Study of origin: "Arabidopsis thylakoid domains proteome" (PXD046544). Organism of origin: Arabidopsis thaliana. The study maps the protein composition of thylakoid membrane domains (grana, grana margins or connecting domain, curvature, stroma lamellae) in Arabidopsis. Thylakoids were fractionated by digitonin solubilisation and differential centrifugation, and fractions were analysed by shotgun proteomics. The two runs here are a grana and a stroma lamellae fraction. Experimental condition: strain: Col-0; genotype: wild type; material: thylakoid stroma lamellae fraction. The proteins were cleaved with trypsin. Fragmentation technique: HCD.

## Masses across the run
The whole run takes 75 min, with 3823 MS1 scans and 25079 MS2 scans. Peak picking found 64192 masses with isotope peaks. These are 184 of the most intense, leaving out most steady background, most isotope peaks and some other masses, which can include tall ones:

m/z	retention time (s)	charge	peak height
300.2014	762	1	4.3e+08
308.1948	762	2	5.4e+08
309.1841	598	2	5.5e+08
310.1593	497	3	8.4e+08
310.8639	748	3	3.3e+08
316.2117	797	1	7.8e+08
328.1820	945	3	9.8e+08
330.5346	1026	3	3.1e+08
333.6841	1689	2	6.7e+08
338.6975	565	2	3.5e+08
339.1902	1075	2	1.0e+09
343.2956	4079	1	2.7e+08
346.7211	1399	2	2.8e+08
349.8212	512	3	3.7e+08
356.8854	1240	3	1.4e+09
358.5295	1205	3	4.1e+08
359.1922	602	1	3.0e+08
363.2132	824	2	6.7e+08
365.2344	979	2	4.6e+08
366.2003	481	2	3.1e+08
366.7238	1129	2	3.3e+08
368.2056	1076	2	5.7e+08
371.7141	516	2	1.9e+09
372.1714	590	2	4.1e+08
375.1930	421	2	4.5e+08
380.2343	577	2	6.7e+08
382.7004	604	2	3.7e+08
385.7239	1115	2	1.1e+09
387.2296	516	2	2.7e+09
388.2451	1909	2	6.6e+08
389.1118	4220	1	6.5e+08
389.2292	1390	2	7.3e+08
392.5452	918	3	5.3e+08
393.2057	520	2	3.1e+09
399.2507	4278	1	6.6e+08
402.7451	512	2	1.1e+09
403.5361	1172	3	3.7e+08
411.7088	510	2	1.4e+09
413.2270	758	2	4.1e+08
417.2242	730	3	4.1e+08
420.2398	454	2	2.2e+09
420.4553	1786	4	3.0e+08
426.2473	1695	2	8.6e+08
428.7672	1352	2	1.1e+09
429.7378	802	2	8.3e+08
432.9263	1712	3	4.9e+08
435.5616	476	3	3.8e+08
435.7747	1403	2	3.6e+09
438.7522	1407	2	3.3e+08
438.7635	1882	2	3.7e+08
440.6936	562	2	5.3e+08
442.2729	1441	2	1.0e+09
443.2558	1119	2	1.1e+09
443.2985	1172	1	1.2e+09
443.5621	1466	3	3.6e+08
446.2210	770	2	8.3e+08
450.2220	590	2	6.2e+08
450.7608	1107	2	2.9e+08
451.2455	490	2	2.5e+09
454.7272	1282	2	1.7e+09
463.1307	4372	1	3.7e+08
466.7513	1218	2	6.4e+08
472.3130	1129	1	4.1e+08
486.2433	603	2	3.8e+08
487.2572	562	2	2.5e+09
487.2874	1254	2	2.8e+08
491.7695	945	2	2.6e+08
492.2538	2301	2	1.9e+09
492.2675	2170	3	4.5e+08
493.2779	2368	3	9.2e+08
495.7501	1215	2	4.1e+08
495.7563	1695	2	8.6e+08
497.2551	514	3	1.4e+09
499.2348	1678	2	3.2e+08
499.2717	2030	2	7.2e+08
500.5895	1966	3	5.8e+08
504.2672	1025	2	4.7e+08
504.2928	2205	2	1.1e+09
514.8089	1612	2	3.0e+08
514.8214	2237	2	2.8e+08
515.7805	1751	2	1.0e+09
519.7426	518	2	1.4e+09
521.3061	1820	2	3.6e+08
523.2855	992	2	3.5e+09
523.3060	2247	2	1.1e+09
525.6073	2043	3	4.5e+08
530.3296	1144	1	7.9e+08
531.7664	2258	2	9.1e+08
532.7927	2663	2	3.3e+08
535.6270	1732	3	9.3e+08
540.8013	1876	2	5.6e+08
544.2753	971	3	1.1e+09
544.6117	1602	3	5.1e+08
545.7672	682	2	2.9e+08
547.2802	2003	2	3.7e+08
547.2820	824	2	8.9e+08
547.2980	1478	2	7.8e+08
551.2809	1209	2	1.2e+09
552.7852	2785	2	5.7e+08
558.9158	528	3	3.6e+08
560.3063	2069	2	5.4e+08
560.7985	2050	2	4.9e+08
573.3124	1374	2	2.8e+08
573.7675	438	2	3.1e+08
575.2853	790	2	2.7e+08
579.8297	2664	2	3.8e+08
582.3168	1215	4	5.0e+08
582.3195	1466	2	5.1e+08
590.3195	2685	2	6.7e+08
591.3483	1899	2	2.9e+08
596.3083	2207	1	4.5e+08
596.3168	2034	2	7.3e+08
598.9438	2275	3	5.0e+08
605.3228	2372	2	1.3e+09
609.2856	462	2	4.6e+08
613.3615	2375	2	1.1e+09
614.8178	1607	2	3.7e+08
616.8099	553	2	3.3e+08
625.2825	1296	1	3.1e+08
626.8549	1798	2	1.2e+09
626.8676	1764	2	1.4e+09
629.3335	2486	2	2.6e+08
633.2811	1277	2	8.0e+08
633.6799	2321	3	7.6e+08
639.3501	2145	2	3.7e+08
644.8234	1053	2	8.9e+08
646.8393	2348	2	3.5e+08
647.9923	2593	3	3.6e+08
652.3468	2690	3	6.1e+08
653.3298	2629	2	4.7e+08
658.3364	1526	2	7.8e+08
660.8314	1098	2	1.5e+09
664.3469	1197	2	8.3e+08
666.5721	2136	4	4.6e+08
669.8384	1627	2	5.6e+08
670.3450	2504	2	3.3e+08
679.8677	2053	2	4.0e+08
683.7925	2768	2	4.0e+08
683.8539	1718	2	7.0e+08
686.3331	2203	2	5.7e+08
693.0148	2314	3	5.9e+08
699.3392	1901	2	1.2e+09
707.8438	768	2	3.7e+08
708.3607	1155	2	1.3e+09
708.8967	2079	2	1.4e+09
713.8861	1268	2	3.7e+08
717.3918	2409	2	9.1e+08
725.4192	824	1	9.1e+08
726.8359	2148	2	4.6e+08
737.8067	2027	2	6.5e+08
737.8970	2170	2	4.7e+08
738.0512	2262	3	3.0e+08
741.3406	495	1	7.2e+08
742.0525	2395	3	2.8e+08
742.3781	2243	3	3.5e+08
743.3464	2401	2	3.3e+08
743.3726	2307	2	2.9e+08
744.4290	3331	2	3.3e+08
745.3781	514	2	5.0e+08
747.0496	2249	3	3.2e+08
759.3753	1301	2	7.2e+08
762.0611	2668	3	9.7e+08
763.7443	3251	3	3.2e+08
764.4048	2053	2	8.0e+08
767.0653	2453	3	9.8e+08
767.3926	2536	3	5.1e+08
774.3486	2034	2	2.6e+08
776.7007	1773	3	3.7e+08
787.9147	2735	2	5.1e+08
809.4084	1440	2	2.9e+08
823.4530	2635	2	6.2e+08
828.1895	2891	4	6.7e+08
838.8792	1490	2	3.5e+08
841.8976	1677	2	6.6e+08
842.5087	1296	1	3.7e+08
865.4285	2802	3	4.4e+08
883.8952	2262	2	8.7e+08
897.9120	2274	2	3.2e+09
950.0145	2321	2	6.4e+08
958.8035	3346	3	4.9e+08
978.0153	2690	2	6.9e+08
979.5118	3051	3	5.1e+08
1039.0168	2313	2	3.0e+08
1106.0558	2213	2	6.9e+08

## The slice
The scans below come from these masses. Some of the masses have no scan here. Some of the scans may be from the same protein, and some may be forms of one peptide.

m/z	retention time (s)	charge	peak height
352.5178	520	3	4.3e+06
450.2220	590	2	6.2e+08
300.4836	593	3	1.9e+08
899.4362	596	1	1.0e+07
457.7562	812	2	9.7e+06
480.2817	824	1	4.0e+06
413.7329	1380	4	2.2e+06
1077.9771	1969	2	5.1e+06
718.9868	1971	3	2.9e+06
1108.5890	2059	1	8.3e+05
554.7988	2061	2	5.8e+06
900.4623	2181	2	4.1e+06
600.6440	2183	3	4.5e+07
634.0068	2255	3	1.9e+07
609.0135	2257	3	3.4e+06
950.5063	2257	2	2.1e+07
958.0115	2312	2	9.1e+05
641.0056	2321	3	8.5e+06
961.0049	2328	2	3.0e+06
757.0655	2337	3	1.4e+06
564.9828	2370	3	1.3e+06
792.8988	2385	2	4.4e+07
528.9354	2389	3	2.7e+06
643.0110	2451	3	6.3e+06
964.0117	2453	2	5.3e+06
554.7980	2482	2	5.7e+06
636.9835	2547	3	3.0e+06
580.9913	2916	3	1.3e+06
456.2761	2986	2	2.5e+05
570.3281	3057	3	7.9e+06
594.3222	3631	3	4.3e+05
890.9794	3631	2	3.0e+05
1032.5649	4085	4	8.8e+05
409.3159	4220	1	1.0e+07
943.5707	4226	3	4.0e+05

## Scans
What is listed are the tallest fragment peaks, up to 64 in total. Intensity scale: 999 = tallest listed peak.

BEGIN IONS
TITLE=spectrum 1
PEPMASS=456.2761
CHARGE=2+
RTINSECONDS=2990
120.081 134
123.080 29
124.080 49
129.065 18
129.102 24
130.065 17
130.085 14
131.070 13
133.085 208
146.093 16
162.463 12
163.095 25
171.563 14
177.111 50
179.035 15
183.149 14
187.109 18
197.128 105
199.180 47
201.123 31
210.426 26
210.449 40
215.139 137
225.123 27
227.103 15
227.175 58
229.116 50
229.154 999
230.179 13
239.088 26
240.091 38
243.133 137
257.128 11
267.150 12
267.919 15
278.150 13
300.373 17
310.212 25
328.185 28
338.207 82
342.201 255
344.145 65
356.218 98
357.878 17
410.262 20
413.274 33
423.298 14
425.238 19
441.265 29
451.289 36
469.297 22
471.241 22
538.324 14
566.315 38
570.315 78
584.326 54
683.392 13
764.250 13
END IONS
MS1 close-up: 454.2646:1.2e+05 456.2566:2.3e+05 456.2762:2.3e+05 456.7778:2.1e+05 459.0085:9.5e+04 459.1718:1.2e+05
Call: EIIIDVPL
Confidence: confident, 98%
Peak annotations:
- internal VP, 197.128
- internal II-CO, 199.180
- internal ID-CO, 201.123
- a_2, 215.139
- b_2-H2O, 225.123
- internal II, 227.175
- internal ID, 229.116
- y_2, 229.154
- b_2, 243.133
- y_3-H2O, 310.212
- internal IDV, 328.185
- b_3-H2O, 338.207
- internal IID, 342.201
- b_3, 356.218
- y_4-H2O, 425.238
- b_4-H2O, 451.289
- b_4, 469.297
- y_5-H2O, 538.324
- b_5-H2O, 566.315
- b_5, 584.326
- b_6, 683.392

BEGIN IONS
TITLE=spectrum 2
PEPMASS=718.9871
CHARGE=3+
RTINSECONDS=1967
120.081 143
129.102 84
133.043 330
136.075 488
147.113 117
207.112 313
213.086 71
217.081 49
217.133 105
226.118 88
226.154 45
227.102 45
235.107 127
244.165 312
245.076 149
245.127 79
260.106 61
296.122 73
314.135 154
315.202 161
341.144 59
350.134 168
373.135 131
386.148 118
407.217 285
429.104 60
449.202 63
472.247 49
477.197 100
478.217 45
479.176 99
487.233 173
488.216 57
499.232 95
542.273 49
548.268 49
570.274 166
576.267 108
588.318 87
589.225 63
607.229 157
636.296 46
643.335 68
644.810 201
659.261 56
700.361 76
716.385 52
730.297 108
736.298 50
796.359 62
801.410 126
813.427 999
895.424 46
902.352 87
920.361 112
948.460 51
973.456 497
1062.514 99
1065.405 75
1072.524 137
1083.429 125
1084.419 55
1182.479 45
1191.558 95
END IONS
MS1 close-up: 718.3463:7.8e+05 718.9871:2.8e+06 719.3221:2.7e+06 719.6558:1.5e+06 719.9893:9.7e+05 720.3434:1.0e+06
Call: SFDEQPDTYVC[Carbamidomethyl]PQC[Carbamidomethyl]IAPK
Confidence: confident, 99%
Peak annotations:
- imm(F), 120.081
- y_1-H2O, 129.102
- imm(C(cam)), 133.043
- imm(Y), 136.075
- y_1, 147.113
- a_2, 207.112
- internal PD, 213.086
- internal DT, 217.081
- internal QP, 226.118
- y_2-H2O, 226.154
- b_2, 235.107
- y_2, 244.165
- internal DE, 245.076
- internal VC[Carbamidomethyl], 260.106
- internal PDT-H2O, 296.122
- internal PDT, 314.135
- y_3, 315.202
- internal QPD, 341.144
- b_3, 350.134
- internal DEQ, 373.135
- internal C[Carbamidomethyl]PQ, 386.148
- y_7^2, 407.217
- internal PDTY, 477.197
- b_4, 479.176
- y_8^2, 487.233
- internal PQC[Carbamidomethyl]I, 499.232
- internal PDTYV, 576.267
- y_5, 588.318
- b_5-H2O, 589.225
- b_5, 607.229
- internal PDTYVC[Carbamidomethyl], 736.298
- y_7, 813.427
- b_8-H2O, 902.352
- b_8, 920.361
- y_8, 973.456
- b_9-H2O, 1065.405
- y_9, 1072.524
- b_9, 1083.429

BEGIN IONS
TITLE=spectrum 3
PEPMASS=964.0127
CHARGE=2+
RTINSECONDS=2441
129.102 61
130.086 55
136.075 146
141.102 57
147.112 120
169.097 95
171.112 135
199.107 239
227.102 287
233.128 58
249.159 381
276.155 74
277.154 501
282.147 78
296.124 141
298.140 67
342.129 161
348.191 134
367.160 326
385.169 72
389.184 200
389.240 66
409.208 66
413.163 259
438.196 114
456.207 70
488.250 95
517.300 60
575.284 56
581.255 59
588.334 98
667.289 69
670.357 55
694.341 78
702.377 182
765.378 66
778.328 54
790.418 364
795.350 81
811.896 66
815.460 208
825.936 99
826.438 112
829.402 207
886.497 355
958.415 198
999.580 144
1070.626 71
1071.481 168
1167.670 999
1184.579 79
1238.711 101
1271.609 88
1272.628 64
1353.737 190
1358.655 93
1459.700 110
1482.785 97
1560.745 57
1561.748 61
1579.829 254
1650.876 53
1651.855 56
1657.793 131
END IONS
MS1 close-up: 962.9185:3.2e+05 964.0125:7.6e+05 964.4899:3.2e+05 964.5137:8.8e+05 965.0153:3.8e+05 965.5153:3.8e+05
Call: LYAPES[Formyl]APALALNAQIEK
Confidence: fairly confident, 90%
Peak annotations:
- y_1-H2O, 129.102
- y_1-NH3, 130.086
- imm(Y), 136.075
- internal AP-CO, 141.102
- y_1, 147.112
- internal AP, 169.097
- internal PE-CO, 199.107
- internal PE, 227.102
- a_2, 249.159
- y_2, 276.155
- b_2, 277.154
- internal APE, 298.140
- internal PES[Formyl], 342.129
- b_3, 348.191
- y_3, 389.240
- internal APES[Formyl], 413.163
- y_4, 517.300
- internal PES[Formyl]APA, 581.255
- y_5, 588.334
- y_6, 702.377
- y_15^2, 790.418
- y_7, 815.460
- y_16^2, 825.936
- y_16^2 M+1, 826.438
- y_8, 886.497
- y_9, 999.580
- y_10, 1070.626
- y_11, 1167.670
- y_12, 1238.711
- y_13, 1353.737
- y_14, 1482.785
- y_15, 1579.829
- y_16, 1650.876
- b_16, 1651.855

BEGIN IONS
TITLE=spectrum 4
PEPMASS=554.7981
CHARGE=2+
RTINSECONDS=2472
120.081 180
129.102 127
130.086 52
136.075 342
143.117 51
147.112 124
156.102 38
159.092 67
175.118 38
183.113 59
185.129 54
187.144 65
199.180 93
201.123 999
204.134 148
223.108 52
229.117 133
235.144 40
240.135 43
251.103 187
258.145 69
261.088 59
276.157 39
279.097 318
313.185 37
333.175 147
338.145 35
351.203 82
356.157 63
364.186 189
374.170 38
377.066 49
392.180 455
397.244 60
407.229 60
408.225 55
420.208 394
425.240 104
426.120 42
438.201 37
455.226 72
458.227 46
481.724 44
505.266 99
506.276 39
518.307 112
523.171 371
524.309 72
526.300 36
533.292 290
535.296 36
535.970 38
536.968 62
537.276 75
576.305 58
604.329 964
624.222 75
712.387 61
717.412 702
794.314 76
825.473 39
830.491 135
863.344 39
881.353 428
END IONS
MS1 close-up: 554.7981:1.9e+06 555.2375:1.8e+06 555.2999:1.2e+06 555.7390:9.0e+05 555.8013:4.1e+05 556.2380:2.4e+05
Call: [Formyl]-SYLIAISGEK
Confidence: tentative, 50%
Other candidates: S[Formyl]YLIAISGEK, doubtful, 35%
Peak annotations, taking the likeliest candidate:
- y_1-H2O, 129.102
- y_1-NH3, 130.086
- imm(Y), 136.075
- y_1, 147.112
- internal IS-H2O, 183.113
- internal IA, 185.129
- internal IS, 201.123
- a_2, 251.103
- y_2-H2O, 258.145
- b_2-H2O, 261.088
- y_2, 276.157
- b_2, 279.097
- y_3, 333.175
- a_3, 364.186
- b_3-H2O, 374.170
- b_3, 392.180
- y_4, 420.208
- b_4, 505.266
- y_5, 533.292
- b_5, 576.305
- y_6, 604.329
- y_7, 717.412
- y_8, 830.491

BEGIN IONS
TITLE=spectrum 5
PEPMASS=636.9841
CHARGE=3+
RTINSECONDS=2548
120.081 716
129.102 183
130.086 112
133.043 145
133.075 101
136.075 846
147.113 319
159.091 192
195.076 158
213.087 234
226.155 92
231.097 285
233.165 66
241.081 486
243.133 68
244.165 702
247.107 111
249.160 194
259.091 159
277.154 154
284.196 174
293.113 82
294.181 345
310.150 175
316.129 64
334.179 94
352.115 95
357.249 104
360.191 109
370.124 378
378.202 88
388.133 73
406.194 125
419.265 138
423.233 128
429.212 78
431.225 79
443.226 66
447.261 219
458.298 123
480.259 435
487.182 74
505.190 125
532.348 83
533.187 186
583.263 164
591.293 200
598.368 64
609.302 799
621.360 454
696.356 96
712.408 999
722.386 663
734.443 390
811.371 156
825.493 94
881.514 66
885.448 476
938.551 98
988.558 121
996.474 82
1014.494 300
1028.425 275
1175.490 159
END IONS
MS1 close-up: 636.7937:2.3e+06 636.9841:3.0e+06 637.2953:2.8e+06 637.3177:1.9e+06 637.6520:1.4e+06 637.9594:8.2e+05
Call: ATHIC[Carbamidomethyl]LDC[Carbamidomethyl]GFIYTLPK
Confidence: confident, 99%
Peak annotations:
- imm(F), 120.081
- y_1-H2O, 129.102
- y_1-NH3, 130.086
- imm(C(cam)), 133.043
- imm(Y), 136.075
- y_1, 147.113
- y_2-H2O, 226.155
- y_2, 244.165
- b_3, 310.150
- y_3, 357.249
- internal IYT-H2O, 360.191
- internal IYT, 378.202
- b_7^2, 406.194
- b_4, 423.233
- y_4, 458.298
- b_5, 583.263
- y_5, 621.360
- b_6, 696.356
- y_6, 734.443
- b_7, 811.371
- y_7, 881.514
- b_9, 1028.425
- b_10, 1175.490
Probably co-isolated: EEEYIEWFK/2 at m/z 636.79, with b_2 259.091, y_2 294.181, b_3 388.133, y_3 480.259, y_4 609.302, y_5 722.386, y_6 885.448, y_7 1014.494

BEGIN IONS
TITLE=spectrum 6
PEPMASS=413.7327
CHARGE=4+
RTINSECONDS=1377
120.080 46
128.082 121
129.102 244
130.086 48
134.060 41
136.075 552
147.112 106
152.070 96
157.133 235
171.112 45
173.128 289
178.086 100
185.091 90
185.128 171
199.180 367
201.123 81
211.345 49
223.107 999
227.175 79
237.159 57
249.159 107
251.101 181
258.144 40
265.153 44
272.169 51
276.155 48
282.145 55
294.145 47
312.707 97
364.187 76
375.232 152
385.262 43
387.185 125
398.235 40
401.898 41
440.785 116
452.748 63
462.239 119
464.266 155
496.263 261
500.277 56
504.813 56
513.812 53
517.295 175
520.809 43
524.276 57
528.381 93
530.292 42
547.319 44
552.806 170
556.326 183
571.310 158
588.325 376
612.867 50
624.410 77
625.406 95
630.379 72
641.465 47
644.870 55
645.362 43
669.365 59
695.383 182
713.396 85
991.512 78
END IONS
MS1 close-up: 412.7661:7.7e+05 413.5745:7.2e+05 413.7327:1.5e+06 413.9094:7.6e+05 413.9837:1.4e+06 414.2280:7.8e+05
Call: SYLIAISGEKKPAM[Oxidation]K
Confidence: confident, 99%
Peak annotations:
- y_1-H2O, 129.102
- y_1-NH3, 130.086
- imm(Y), 136.075
- y_1, 147.112
- a_2, 223.107
- b_2, 251.101
- internal ISG, 258.144
- y_2, 294.145
- b_3, 364.187
- internal ISGE, 387.185
- y_4-CH4SO, 398.235
- y_8^2, 452.748
- y_4, 462.239
- y_9-CH4SO^2, 464.266
- y_9^2, 496.263
- y_10-CH4SO^2, 520.809
- b_5-H2O, 530.292
- y_10^2, 552.806
- y_11-CH4SO^2, 556.326
- y_11^2, 588.325
- y_12-CH4SO^2, 612.867
- y_12^2, 644.870
- y_9, 991.512

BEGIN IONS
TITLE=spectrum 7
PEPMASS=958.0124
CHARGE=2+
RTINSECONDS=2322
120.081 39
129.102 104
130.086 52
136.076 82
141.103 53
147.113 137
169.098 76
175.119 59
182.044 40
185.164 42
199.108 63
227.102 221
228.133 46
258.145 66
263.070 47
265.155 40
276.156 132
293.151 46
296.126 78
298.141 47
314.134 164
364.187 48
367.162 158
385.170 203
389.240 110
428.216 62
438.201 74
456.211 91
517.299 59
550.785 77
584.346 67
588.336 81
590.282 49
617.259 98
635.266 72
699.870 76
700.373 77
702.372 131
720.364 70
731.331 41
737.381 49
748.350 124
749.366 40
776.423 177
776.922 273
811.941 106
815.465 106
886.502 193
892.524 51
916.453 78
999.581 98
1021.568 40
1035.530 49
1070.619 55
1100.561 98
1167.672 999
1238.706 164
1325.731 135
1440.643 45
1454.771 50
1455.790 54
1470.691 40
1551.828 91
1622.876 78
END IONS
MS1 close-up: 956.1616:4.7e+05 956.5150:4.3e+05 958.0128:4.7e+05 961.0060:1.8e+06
Call: no confident match

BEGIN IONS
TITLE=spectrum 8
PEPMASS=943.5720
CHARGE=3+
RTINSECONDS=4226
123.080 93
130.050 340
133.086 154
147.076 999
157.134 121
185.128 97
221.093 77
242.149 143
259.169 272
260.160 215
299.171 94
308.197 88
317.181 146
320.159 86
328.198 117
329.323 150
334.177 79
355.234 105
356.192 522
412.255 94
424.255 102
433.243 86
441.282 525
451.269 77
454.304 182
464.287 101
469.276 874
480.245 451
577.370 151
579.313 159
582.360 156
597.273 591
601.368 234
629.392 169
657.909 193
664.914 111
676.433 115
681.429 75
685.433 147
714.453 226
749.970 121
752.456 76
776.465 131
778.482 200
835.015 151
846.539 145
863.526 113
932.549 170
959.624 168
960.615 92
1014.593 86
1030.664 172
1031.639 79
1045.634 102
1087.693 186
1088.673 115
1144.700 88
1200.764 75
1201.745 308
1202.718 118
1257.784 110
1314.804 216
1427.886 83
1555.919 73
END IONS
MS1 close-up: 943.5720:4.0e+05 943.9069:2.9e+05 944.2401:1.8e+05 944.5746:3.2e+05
Call: AIGGGLPPIGVIVGLLAGLGAVGALLVYGLQ
Confidence: confident, 99%
Peak annotations:
- y_1-NH3, 130.050
- y_1, 147.076
- a_2, 157.134
- b_2, 185.128
- internal YG, 221.093
- b_3, 242.149
- y_2, 260.160
- b_4, 299.171
- internal LPP, 308.197
- y_3, 317.181
- internal VYG, 320.159
- a_5, 328.198
- internal YGL, 334.177
- internal GLLA, 355.234
- b_5, 356.192
- internal LVYG, 433.243
- a_6, 441.282
- b_6-H2O, 451.269
- internal PPIGV, 464.287
- b_6, 469.276
- y_4, 480.245
- internal PPIGVI, 577.370
- y_5, 579.313
- b_9, 776.465
- b_11, 932.549
- b_12, 1045.634
- b_13, 1144.700
- b_15, 1314.804
- b_16, 1427.886

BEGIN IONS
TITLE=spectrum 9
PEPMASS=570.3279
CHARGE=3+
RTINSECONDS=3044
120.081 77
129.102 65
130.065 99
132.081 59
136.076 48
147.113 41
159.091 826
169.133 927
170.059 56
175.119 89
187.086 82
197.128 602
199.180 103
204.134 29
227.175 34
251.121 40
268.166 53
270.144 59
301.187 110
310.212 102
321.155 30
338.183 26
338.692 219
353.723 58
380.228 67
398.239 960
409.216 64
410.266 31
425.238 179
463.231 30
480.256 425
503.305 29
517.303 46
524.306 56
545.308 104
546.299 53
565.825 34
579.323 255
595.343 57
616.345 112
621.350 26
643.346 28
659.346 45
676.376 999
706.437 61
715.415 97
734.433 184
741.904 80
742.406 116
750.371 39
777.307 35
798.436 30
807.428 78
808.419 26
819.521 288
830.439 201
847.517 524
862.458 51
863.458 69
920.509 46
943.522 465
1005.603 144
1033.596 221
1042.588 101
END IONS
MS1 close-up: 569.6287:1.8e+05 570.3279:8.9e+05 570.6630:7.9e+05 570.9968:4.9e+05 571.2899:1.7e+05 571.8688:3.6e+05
Call: IIFRGFIWPVAAYR
Confidence: confident, 99%
Peak annotations:
- imm(F), 120.081
- imm(Y), 136.076
- imm(W), 159.091
- internal PV-CO, 169.133
- y_1, 175.119
- internal PV, 197.128
- a_2, 199.180
- b_2, 227.175
- internal PVA, 268.166
- y_2-NH3, 321.155
- y_2, 338.183
- y_6^2, 338.692
- y_3, 409.216
- y_4-NH3, 463.231
- y_4, 480.256
- b_8^2, 517.303
- b_9^2, 565.825
- y_5, 579.323
- y_6-NH3, 659.346
- y_6, 676.376
- a_6, 706.437
- b_6, 734.433
- y_12^2, 741.904
- y_12^2 M+1, 742.406
- a_7, 819.521
- b_7, 847.517
- y_7, 862.458
- a_8, 1005.603
- b_8, 1033.596

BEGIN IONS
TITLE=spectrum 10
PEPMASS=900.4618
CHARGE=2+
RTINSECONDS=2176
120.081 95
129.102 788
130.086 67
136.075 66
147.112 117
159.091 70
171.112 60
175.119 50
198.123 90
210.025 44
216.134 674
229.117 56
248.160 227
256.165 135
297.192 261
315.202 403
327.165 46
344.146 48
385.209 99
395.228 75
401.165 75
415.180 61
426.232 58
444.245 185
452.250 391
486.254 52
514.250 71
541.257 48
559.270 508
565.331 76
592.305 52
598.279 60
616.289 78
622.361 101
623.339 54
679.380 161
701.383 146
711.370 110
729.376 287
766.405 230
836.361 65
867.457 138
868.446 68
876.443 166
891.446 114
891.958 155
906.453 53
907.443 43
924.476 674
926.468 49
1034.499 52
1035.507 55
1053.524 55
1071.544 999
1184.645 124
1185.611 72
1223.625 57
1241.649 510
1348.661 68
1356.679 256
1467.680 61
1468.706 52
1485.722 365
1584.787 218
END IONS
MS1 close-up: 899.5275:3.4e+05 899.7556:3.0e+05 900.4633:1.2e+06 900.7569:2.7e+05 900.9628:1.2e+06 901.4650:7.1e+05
Call: SKVEDGIFGTSGGIGFTK
Confidence: confident, 99%
Peak annotations:
- imm(F), 120.081
- y_1-H2O, 129.102
- y_1-NH3, 130.086
- y_1, 147.112
- internal GI, 171.112
- b_2-H2O, 198.123
- b_2, 216.134
- internal VE, 229.117
- y_2, 248.160
- b_3-H2O, 297.192
- b_3, 315.202
- internal VED, 344.146
- y_3, 395.228
- internal VEDG, 401.165
- internal EDGI, 415.180
- b_4-H2O, 426.232
- b_4, 444.245
- y_4, 452.250
- b_5-H2O, 541.257
- b_5, 559.270
- y_5, 565.331
- b_6-H2O, 598.279
- b_6, 616.289
- y_6, 622.361
- y_7, 679.380
- a_7, 701.383
- b_7-H2O, 711.370
- b_7, 729.376
- y_8, 766.405
- y_9, 867.457
- b_8, 876.443
- parent-H2O^2, 891.446
- parent-NH3^2, 891.958
- y_10-NH3, 907.443
- y_10, 924.476
- y_11-H2O, 1053.524
- y_11, 1071.544
- y_13-H2O, 1223.625
- y_13, 1241.649
- b_14, 1348.661
- y_14, 1356.679
- y_15-NH3, 1468.706
- y_15, 1485.722
- y_16, 1584.787

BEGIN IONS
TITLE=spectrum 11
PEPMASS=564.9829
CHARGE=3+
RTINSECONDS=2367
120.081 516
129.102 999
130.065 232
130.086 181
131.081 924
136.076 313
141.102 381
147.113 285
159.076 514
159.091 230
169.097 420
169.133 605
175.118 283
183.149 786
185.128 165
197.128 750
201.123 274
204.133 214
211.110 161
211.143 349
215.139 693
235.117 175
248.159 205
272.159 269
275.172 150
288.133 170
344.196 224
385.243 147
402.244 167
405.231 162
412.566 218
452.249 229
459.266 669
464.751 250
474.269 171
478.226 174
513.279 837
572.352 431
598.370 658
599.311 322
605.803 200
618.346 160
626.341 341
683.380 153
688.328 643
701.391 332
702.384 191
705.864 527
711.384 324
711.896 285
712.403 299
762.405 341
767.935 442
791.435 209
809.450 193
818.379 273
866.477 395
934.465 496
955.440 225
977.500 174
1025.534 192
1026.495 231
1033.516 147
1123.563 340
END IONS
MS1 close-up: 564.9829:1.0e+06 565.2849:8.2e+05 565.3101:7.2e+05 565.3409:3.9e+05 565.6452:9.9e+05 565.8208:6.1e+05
Call: SALGLKEQGPLFGFTK
Confidence: confident, 99%
Peak annotations:
- imm(F), 120.081
- y_1-H2O, 129.102
- y_1-NH3, 130.086
- a_2, 131.081
- y_1, 147.113
- b_2, 159.076
- y_2, 248.159
- b_3, 272.159
- y_7^2, 405.231
- y_4, 452.249
- y_5, 599.311
- y_11^2, 626.341
- y_13-H2O^2, 702.384
- y_13^2, 711.384
- y_6, 712.403
- y_14^2, 767.935
- y_7-H2O, 791.435
- y_7, 809.450
- y_8, 866.477
- y_9-NH3, 977.500
- y_10, 1123.563

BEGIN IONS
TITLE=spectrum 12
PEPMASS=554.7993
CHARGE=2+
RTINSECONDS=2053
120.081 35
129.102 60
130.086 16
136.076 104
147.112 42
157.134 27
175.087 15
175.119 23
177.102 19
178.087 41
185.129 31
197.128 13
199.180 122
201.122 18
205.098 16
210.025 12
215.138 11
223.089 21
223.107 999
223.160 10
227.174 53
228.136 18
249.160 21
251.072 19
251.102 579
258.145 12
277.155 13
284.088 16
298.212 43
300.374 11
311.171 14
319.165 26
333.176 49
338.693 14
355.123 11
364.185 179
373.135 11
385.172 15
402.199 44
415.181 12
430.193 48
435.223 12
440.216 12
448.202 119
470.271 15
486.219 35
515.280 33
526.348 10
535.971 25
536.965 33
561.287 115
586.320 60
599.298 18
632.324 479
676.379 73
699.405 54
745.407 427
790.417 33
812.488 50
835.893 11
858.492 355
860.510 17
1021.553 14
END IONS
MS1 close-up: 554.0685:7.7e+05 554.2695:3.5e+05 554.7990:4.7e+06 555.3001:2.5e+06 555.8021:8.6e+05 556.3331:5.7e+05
Against scan 6, the neutral mass is about 543.32 Da lighter. The peaks in common include that scan's b_2, b_3 and y_1. Moved by the same mass: scan 6's y_9 to 448.202 (y_4 here).
Call: SYLIAIS[Formyl]GEK
Confidence: fairly confident, 90%
Peak annotations:
- y_1-H2O, 129.102
- y_1-NH3, 130.086
- imm(Y), 136.076
- y_1, 147.112
- internal IA-CO, 157.134
- internal IA, 185.129
- internal LI-CO, 199.180
- a_2, 223.107
- internal LI, 227.174
- internal YL-CO, 249.160
- b_2, 251.102
- y_2-H2O, 258.145
- internal YL, 277.155
- internal LIA, 298.212
- y_3, 333.176
- b_3, 364.185
- internal IS[Formyl]GE, 415.181
- y_4-H2O, 430.193
- y_4, 448.202
- y_5, 561.287
- y_6, 632.324
- y_7, 745.407
- y_8, 858.492
- y_9, 1021.553

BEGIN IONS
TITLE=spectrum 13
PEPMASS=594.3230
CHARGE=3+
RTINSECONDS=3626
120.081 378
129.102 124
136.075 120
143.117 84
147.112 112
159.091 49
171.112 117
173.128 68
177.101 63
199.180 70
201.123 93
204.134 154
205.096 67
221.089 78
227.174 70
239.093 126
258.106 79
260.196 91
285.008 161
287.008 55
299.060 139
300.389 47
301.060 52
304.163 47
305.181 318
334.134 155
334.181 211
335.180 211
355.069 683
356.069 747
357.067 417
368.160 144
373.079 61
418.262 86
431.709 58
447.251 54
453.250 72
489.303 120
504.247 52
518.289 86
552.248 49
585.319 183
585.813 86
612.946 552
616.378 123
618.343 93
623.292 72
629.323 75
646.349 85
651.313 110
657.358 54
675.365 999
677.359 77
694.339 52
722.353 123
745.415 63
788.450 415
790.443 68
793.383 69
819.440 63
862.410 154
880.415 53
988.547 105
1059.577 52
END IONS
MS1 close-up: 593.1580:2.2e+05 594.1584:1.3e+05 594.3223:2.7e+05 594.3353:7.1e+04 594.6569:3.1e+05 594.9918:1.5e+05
Call: VAM[Dioxidation]IGFAASLLGEALTGK
Confidence: fairly confident, 85%
Other candidates: another sequence or form, doubtful, 15%
Peak annotations:
- imm(F), 120.081
- y_1-H2O, 129.102
- a_2, 143.117
- y_1, 147.112
- b_2, 171.112
- y_4-NH3^2, 201.123
- y_2, 204.134
- internal GEA, 258.106
- y_3, 305.181
- y_4, 418.262
- y_5, 489.303
- b_5, 504.247
- y_6, 618.343
- b_6, 651.313
- y_7-H2O, 657.358
- y_7, 675.365
- b_7, 722.353
- y_8, 788.450
- b_8, 793.383
- b_9-H2O, 862.410
- b_9, 880.415

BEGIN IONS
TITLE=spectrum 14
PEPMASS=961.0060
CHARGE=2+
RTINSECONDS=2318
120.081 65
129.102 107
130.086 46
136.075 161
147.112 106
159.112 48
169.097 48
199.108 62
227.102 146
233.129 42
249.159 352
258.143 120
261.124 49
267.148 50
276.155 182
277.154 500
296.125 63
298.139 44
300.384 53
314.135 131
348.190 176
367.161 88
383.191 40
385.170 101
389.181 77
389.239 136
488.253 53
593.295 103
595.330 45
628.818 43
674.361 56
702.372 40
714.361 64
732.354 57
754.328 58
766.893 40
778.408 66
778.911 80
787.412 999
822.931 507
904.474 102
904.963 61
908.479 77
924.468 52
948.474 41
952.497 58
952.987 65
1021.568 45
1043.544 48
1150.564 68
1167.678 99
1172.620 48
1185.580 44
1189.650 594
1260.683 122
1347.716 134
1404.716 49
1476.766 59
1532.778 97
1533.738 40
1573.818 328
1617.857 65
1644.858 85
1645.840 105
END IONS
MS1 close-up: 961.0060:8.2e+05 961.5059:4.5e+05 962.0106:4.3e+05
Call: no peptide assigned

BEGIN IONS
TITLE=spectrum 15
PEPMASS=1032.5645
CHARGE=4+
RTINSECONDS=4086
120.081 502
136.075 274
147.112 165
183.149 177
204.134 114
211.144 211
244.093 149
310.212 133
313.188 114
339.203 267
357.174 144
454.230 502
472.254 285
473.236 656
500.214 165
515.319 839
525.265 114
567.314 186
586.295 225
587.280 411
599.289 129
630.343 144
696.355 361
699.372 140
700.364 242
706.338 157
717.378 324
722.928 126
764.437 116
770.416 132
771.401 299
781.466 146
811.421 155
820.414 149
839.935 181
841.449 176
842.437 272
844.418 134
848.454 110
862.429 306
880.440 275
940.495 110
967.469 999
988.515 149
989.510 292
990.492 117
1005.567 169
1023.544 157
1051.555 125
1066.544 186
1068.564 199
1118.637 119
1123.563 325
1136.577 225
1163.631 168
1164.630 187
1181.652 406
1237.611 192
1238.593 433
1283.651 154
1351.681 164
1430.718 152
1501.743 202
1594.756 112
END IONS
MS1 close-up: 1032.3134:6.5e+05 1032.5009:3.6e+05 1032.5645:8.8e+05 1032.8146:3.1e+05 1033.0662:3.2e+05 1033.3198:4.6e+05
Call: GALAQLNIETGIPIQDIEPLVLLNVAFFFFAAINPGN[Deamidated]GK at M+1
Confidence: fairly confident, 85%
Other candidates: another sequence or form, doubtful, 15%
Peak annotations:
- imm(F), 120.081
- y_1, 147.112
- y_2, 204.134
- internal PLV, 310.212
- b_4, 313.188
- internal PIQ, 339.203
- internal PIQD, 454.230
- y_5, 473.236
- internal PIQDI, 567.314
- y_6, 587.280
- internal PIQDIE, 696.355
- y_7, 700.364
- b_8-NH3, 764.437
- y_8, 771.401
- b_8, 781.466
- y_9, 842.437
- y_10, 989.510
- b_11-NH3, 1051.555
- b_11, 1068.564
- y_11, 1136.577
- b_12-H2O, 1163.631
- b_12-NH3, 1164.630
- b_12, 1181.652
- y_12, 1283.651
- y_13, 1430.718
- y_14, 1501.743

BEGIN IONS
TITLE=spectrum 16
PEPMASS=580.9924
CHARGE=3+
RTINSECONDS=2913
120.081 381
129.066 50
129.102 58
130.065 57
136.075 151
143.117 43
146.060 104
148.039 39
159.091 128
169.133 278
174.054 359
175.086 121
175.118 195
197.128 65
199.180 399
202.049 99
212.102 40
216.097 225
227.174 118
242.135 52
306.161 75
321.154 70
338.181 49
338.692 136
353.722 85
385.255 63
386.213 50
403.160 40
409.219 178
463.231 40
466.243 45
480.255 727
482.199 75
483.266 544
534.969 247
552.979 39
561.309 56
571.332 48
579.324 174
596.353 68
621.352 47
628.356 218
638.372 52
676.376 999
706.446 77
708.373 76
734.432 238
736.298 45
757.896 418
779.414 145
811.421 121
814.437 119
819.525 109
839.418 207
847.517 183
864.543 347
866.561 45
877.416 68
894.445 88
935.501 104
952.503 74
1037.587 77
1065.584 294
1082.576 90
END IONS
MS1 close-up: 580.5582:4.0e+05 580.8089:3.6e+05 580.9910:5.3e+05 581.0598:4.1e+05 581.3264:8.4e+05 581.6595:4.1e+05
Against scan 9, this peptide measures about 31.99 Da heavier. Recurring here: scan 9's b_7, y_1, y_2, y_3, y_4, y_5, y_6 and y_6^2. Shifted by that mass, divided by the ion's charge: scan 9's b_8 to 1065.584, y_7 to 894.445, y_12^2 to 757.896.
Call: IIFRGFIW[Dioxidation]PVAAYR
Confidence: fairly confident, 90%
Peak annotations:
- imm(F), 120.081
- imm(Y), 136.075
- imm(W), 159.091
- internal PV-CO, 169.133
- y_1, 175.118
- internal PV, 197.128
- a_2, 199.180
- b_2, 227.174
- y_2-NH3, 321.154
- y_2, 338.181
- y_6^2, 338.692
- y_3, 409.219
- y_4-NH3, 463.231
- y_4, 480.255
- y_5, 579.324
- y_6, 676.376
- b_6, 734.432
- y_12^2, 757.896
- y_13^2, 814.437
- a_7, 819.525
- b_7, 847.517
- y_7-NH3, 877.416
- y_7, 894.445
- a_8, 1037.587
- b_8, 1065.584

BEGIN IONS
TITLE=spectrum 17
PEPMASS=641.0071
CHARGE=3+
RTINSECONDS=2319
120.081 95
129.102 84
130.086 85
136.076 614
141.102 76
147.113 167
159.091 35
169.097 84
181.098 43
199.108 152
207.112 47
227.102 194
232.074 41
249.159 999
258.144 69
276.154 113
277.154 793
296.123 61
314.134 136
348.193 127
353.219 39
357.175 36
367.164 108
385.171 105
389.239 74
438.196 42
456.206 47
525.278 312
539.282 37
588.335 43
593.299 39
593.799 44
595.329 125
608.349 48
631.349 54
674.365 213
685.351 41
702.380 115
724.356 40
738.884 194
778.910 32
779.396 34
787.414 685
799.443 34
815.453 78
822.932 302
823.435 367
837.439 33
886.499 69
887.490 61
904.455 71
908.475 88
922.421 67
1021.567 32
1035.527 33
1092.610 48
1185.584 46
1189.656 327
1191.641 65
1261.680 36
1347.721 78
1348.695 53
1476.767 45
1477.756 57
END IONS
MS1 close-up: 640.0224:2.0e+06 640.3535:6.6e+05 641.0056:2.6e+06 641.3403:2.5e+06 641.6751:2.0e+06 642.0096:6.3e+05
Call: no confident match

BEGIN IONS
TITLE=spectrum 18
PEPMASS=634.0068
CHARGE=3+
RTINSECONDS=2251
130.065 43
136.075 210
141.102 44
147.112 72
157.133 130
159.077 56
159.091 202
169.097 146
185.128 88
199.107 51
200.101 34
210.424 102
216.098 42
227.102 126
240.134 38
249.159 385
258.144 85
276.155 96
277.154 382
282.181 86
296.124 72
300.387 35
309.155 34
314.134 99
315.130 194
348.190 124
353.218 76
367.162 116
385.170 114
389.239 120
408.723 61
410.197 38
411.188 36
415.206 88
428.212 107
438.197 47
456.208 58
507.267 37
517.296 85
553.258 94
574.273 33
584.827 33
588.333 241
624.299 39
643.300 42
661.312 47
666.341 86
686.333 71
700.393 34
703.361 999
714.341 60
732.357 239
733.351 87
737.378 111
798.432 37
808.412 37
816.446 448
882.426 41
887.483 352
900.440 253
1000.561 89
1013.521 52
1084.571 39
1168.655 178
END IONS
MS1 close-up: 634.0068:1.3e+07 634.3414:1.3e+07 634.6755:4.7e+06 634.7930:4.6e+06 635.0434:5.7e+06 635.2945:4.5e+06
Relative to scan 3, the neutral mass is about 27.01 Da lighter. Recurring here: that scan's b_2, b_3, y_1, y_2, y_3, y_4 and y_5.
Call: LYAPESAPALALN[Deamidated]AQIEK
Confidence: confident, 99%
Peak annotations:
- imm(Y), 136.075
- internal AP-CO, 141.102
- y_1, 147.112
- internal AL-CO, 157.133
- internal SA, 159.077
- internal AP, 169.097
- internal AL, 185.128
- internal PE-CO, 199.107
- internal AQ, 200.101
- internal PE, 227.102
- internal APA, 240.134
- a_2, 249.159
- y_2-H2O, 258.144
- y_2, 276.155
- b_2, 277.154
- internal PAL, 282.181
- internal PES-H2O, 296.124
- internal PES, 314.134
- internal N[Deamidated]AQ, 315.130
- b_3, 348.190
- internal APAL, 353.218
- internal APES, 385.170
- y_3, 389.239
- y_7^2, 408.723
- internal LN[Deamidated]AQ, 428.212
- y_4, 517.296
- internal PESAPA, 553.258
- y_11^2, 584.827
- y_5, 588.333
- b_6-H2O, 643.300
- b_6, 661.312
- y_6-NH3, 686.333
- y_6, 703.361
- b_7-H2O, 714.341
- b_7, 732.357
- y_7-H2O, 798.432
- y_7, 816.446
- b_9-H2O, 882.426
- y_8, 887.483
- b_9, 900.440
- y_9, 1000.561
- b_10, 1013.521
- b_11, 1084.571
- y_11, 1168.655

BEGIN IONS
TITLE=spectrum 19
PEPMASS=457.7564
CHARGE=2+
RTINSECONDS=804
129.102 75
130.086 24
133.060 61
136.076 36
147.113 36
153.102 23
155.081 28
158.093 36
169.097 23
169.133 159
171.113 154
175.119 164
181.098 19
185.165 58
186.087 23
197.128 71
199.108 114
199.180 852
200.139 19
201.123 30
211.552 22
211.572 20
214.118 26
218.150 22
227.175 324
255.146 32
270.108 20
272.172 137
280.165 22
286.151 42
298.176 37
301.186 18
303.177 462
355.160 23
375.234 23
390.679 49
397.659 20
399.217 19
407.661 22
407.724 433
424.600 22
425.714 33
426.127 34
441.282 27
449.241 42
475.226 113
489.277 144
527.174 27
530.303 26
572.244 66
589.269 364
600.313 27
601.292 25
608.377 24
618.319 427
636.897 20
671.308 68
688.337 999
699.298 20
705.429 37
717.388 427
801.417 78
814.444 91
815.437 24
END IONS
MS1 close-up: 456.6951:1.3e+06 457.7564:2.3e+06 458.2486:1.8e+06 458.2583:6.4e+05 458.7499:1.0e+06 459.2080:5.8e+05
Call: LIVNGDQR
Confidence: confident, 99%
Peak annotations:
- y_1-NH3, 158.093
- y_1, 175.119
- a_2, 199.180
- internal VN, 214.118
- b_2, 227.175
- y_2-NH3, 286.151
- y_2, 303.177
- parent-NH3^2, 449.241
- y_4, 475.226
- y_5-NH3, 572.244
- y_5, 589.269
- y_6-NH3, 671.308
- y_6, 688.337
- y_7, 801.417

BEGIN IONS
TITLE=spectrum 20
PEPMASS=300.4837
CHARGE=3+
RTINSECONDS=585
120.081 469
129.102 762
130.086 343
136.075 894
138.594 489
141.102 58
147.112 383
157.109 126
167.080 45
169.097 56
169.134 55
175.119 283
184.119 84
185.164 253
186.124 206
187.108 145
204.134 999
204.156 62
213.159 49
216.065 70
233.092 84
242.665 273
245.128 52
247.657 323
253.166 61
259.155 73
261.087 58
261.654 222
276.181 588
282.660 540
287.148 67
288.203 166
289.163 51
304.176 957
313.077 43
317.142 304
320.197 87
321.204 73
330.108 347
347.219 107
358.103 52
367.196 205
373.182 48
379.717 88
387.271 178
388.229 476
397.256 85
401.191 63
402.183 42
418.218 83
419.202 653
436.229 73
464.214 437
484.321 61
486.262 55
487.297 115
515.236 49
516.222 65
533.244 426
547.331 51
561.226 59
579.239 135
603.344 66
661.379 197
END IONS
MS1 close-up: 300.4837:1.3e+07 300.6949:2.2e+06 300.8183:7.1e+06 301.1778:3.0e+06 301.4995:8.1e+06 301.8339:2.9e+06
Call: RFDNYGK
Confidence: confident, 98%
Peak annotations:
- imm(F), 120.081
- y_1-H2O, 129.102
- y_1-NH3, 130.086
- imm(Y), 136.075
- y_1, 147.112
- y_2-H2O, 186.124
- y_2-NH3, 187.108
- y_2, 204.134
- a_2, 276.181
- b_2-NH3, 287.148
- b_2, 304.176
- y_3, 367.196
- b_3-H2O, 401.191
- b_3, 419.202
- y_4-NH3, 464.214
- b_4-H2O, 515.236
- b_4-NH3, 516.222
- b_4, 533.244
- y_5-NH3, 579.239

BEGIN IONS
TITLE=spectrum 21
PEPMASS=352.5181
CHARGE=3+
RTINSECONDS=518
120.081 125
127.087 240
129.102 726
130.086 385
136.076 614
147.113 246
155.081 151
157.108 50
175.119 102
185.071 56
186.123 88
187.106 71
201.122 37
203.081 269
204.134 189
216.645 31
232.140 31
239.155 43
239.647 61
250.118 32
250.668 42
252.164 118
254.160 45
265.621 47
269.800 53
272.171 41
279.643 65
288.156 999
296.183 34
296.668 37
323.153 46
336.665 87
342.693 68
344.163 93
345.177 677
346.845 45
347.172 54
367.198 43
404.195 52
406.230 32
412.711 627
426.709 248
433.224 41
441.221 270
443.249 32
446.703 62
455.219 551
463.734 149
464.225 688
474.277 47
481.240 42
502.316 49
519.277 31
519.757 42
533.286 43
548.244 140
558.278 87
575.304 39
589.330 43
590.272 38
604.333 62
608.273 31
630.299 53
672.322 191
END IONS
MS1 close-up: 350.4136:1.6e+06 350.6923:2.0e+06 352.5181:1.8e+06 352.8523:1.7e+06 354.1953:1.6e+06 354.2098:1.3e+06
Compared with scan 20, this peptide measures about 156.10 Da heavier. Shared peaks include that scan's y_1, y_2 and y_3. Shifted by that mass: that scan's b_3 to 575.304 (b_4 here).
Call: RRFDNYGK
Confidence: confident, 99%
Peak annotations:
- imm(F), 120.081
- y_1-H2O, 129.102
- y_1-NH3, 130.086
- imm(Y), 136.076
- y_1, 147.113
- b_2^2, 157.108
- y_2-H2O, 186.123
- y_2-NH3, 187.106
- y_2, 204.134
- b_4-NH3^2, 279.643
- b_4^2, 288.156
- b_2-NH3, 296.183
- b_5-NH3^2, 336.665
- b_5^2, 345.177
- parent-NH3^3, 346.845
- y_3, 367.198
- b_6^2, 426.709
- y_7-H2O^2, 441.221
- b_3-NH3, 443.249
- b_7-NH3^2, 446.703
- b_7^2, 455.219
- y_4, 481.240
- b_4-NH3, 558.278
- b_4, 575.304
- b_5-NH3, 672.322

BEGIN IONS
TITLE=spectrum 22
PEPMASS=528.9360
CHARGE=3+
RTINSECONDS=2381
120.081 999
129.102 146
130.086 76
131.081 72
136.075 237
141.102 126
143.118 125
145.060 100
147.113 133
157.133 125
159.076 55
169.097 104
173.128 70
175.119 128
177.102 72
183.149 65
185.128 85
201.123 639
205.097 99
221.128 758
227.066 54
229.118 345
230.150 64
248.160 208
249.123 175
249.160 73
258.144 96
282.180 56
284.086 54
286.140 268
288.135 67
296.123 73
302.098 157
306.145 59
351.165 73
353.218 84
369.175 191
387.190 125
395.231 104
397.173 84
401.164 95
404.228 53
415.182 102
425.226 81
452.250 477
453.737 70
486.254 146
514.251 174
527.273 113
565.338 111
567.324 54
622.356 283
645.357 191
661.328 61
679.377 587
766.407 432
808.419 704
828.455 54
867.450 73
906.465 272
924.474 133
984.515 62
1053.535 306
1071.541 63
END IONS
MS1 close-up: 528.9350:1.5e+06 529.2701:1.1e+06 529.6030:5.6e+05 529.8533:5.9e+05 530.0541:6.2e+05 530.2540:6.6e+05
Against scan 10, the neutral mass is about 215.12 Da lighter. The peaks in common include scan 10's y_4, y_5, y_6, y_7, y_8, y_9, y_10 and y_11. Shifted by that mass: that scan's b_4 to 229.118 (b_2 here), b_6 to 401.164 (b_4 here), b_7 to 514.251 (b_5 here), b_8 to 661.328 (b_6 here).
Call: VEDGIFGTSGGIGFTK
Confidence: confident, 99%
Peak annotations:
- imm(F), 120.081
- y_1-H2O, 129.102
- y_1-NH3, 130.086
- internal GT-CO, 131.081
- internal SG, 145.060
- y_1, 147.113
- internal GT, 159.076
- internal FG-CO, 177.102
- a_2, 201.123
- internal FG, 205.097
- internal FT-CO, 221.128
- b_2, 229.118
- y_2-H2O, 230.150
- y_2, 248.160
- internal FT, 249.123
- internal EDG-H2O, 284.086
- internal DGI, 286.140
- internal FGT-H2O, 288.135
- internal EDG, 302.098
- internal FGT, 306.145
- y_3, 395.231
- b_4, 401.164
- internal EDGI, 415.182
- y_9-H2O^2, 425.226
- y_4, 452.250
- y_10-H2O^2, 453.737
- a_5, 486.254
- b_5, 514.251
- y_11-H2O^2, 527.273
- y_5, 565.338
- y_6, 622.356
- b_6, 661.328
- y_7, 679.377
- y_8, 766.407
- y_9, 867.450
- y_10-H2O, 906.465
- y_10, 924.474
- y_11-H2O, 1053.535
- y_11, 1071.541

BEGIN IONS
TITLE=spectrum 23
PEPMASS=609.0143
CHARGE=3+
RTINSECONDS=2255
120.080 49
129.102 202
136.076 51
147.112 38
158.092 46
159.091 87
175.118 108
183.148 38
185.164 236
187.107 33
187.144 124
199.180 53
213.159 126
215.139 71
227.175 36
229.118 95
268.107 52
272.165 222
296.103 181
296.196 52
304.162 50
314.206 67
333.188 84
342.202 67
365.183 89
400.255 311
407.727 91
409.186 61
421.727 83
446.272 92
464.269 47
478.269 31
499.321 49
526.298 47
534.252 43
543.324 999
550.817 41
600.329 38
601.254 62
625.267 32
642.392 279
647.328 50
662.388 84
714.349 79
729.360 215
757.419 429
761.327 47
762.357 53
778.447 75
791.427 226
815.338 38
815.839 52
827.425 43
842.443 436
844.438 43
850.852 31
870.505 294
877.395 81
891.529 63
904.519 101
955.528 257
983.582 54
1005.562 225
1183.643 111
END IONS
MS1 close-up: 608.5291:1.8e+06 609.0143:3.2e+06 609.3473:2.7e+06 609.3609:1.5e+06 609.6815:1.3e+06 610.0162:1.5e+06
Call: KPAM[Oxidation]K[Formyl]EIIIDVPLASR
Confidence: fairly confident, 85%
Other candidates: another sequence or form, doubtful, 15%
Peak annotations:
- y_1-NH3, 158.092
- y_1, 175.118
- internal II-CO, 199.180
- internal II, 227.175
- internal ID, 229.118
- y_5^2, 272.165
- y_3, 333.188
- internal IID, 342.202
- b_6^2, 365.183
- b_7^2, 421.727
- y_4, 446.272
- b_8^2, 478.269
- y_5-NH3, 526.298
- y_5, 543.324
- y_6, 642.392
- internal PAM[Oxidation]K[Formyl]EI, 714.349
- b_6, 729.360
- y_7, 757.419
- b_7-CH4SO, 778.447
- b_7, 842.443
- y_8, 870.505
- b_8-CH4SO, 891.529
- b_8, 955.528
- y_9, 983.582
- b_10, 1183.643

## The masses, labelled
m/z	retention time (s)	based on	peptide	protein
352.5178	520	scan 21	RRFDNYGK	PSAF
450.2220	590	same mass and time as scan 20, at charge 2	RFDNYGK	PSAF
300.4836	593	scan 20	RFDNYGK	PSAF
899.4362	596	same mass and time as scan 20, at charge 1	RFDNYGK	PSAF
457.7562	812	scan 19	LIVNGDQR	PSAF
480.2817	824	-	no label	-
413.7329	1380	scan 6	SYLIAISGEKKPAM[Oxidation]K	PSAF
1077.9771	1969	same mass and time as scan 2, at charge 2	SFDEQPDTYVC[Carbamidomethyl]PQC[Carbamidomethyl]IAPK	Rubredoxin family protein (A0A5S9Y595)
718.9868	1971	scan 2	SFDEQPDTYVC[Carbamidomethyl]PQC[Carbamidomethyl]IAPK	Rubredoxin family protein (A0A5S9Y595)
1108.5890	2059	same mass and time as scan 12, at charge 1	SYLIAIS[Formyl]GEK	PSAF
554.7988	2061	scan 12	SYLIAIS[Formyl]GEK	PSAF
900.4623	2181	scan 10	SKVEDGIFGTSGGIGFTK	PSBS
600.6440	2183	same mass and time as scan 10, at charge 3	SKVEDGIFGTSGGIGFTK	PSBS
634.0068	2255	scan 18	LYAPESAPALALN[Deamidated]AQIEK	PSAF
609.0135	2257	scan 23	KPAM[Oxidation]K[Formyl]EIIIDVPLASR	PSAF
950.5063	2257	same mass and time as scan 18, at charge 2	LYAPESAPALALN[Deamidated]AQIEK	PSAF
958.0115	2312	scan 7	no label	-
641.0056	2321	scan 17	no label	-
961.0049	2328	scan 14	no label	-
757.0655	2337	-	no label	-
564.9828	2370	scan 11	SALGLKEQGPLFGFTK	PSBS
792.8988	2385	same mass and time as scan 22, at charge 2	VEDGIFGTSGGIGFTK	PSBS
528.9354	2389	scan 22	VEDGIFGTSGGIGFTK	PSBS
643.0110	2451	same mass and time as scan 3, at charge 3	LYAPES[Formyl]APALALNAQIEK	PSAF
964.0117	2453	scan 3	LYAPES[Formyl]APALALNAQIEK	PSAF
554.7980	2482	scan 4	[Formyl]-SYLIAISGEK (site uncertain)	PSAF
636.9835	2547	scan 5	ATHIC[Carbamidomethyl]LDC[Carbamidomethyl]GFIYTLPK	Rubredoxin family protein (A0A5S9Y595)
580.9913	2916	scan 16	IIFRGFIW[Dioxidation]PVAAYR	PSAF
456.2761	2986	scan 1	EIIIDVPL	PSAF
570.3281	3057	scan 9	IIFRGFIWPVAAYR	PSAF
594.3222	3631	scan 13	VAM[Dioxidation]IGFAASLLGEALTGK	PSBS
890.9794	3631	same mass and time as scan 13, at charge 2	VAM[Dioxidation]IGFAASLLGEALTGK	PSBS
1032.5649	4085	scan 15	GALAQLNIETGIPIQDIEPLVLLNVAFFFFAAINPGN[Deamidated]GK at M+1	PSBS
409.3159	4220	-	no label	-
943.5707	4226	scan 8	AIGGGLPPIGVIVGLLAGLGAVGALLVYGLQ	Rubredoxin family protein (A0A5S9Y595)

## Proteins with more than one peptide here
- Scans 1, 3, 4, 6, 9, 12, 16, 18, 19, 20, 21 and 23: 9 peptides of Photosystem I reaction center subunit III, chloroplastic (PSAF, Q9SHE8). These scans cover residues 98-115, 118-125, 138-145 and 170-209 of its 221 residues.
- Scans 2, 5 and 8: 3 peptides of Rubredoxin family protein (AN1_LOCUS22495, A0A5S9Y595). These scans cover residues 195-228 and 241-271 of its 271 residues.
- Scans 10, 11, 13, 15 and 22: 5 peptides of Photosystem II 22 kDa protein, chloroplastic (PSBS, Q9XF91). These scans cover residues 70-87, 96-113, 176-191 and 218-256 of its 265 residues.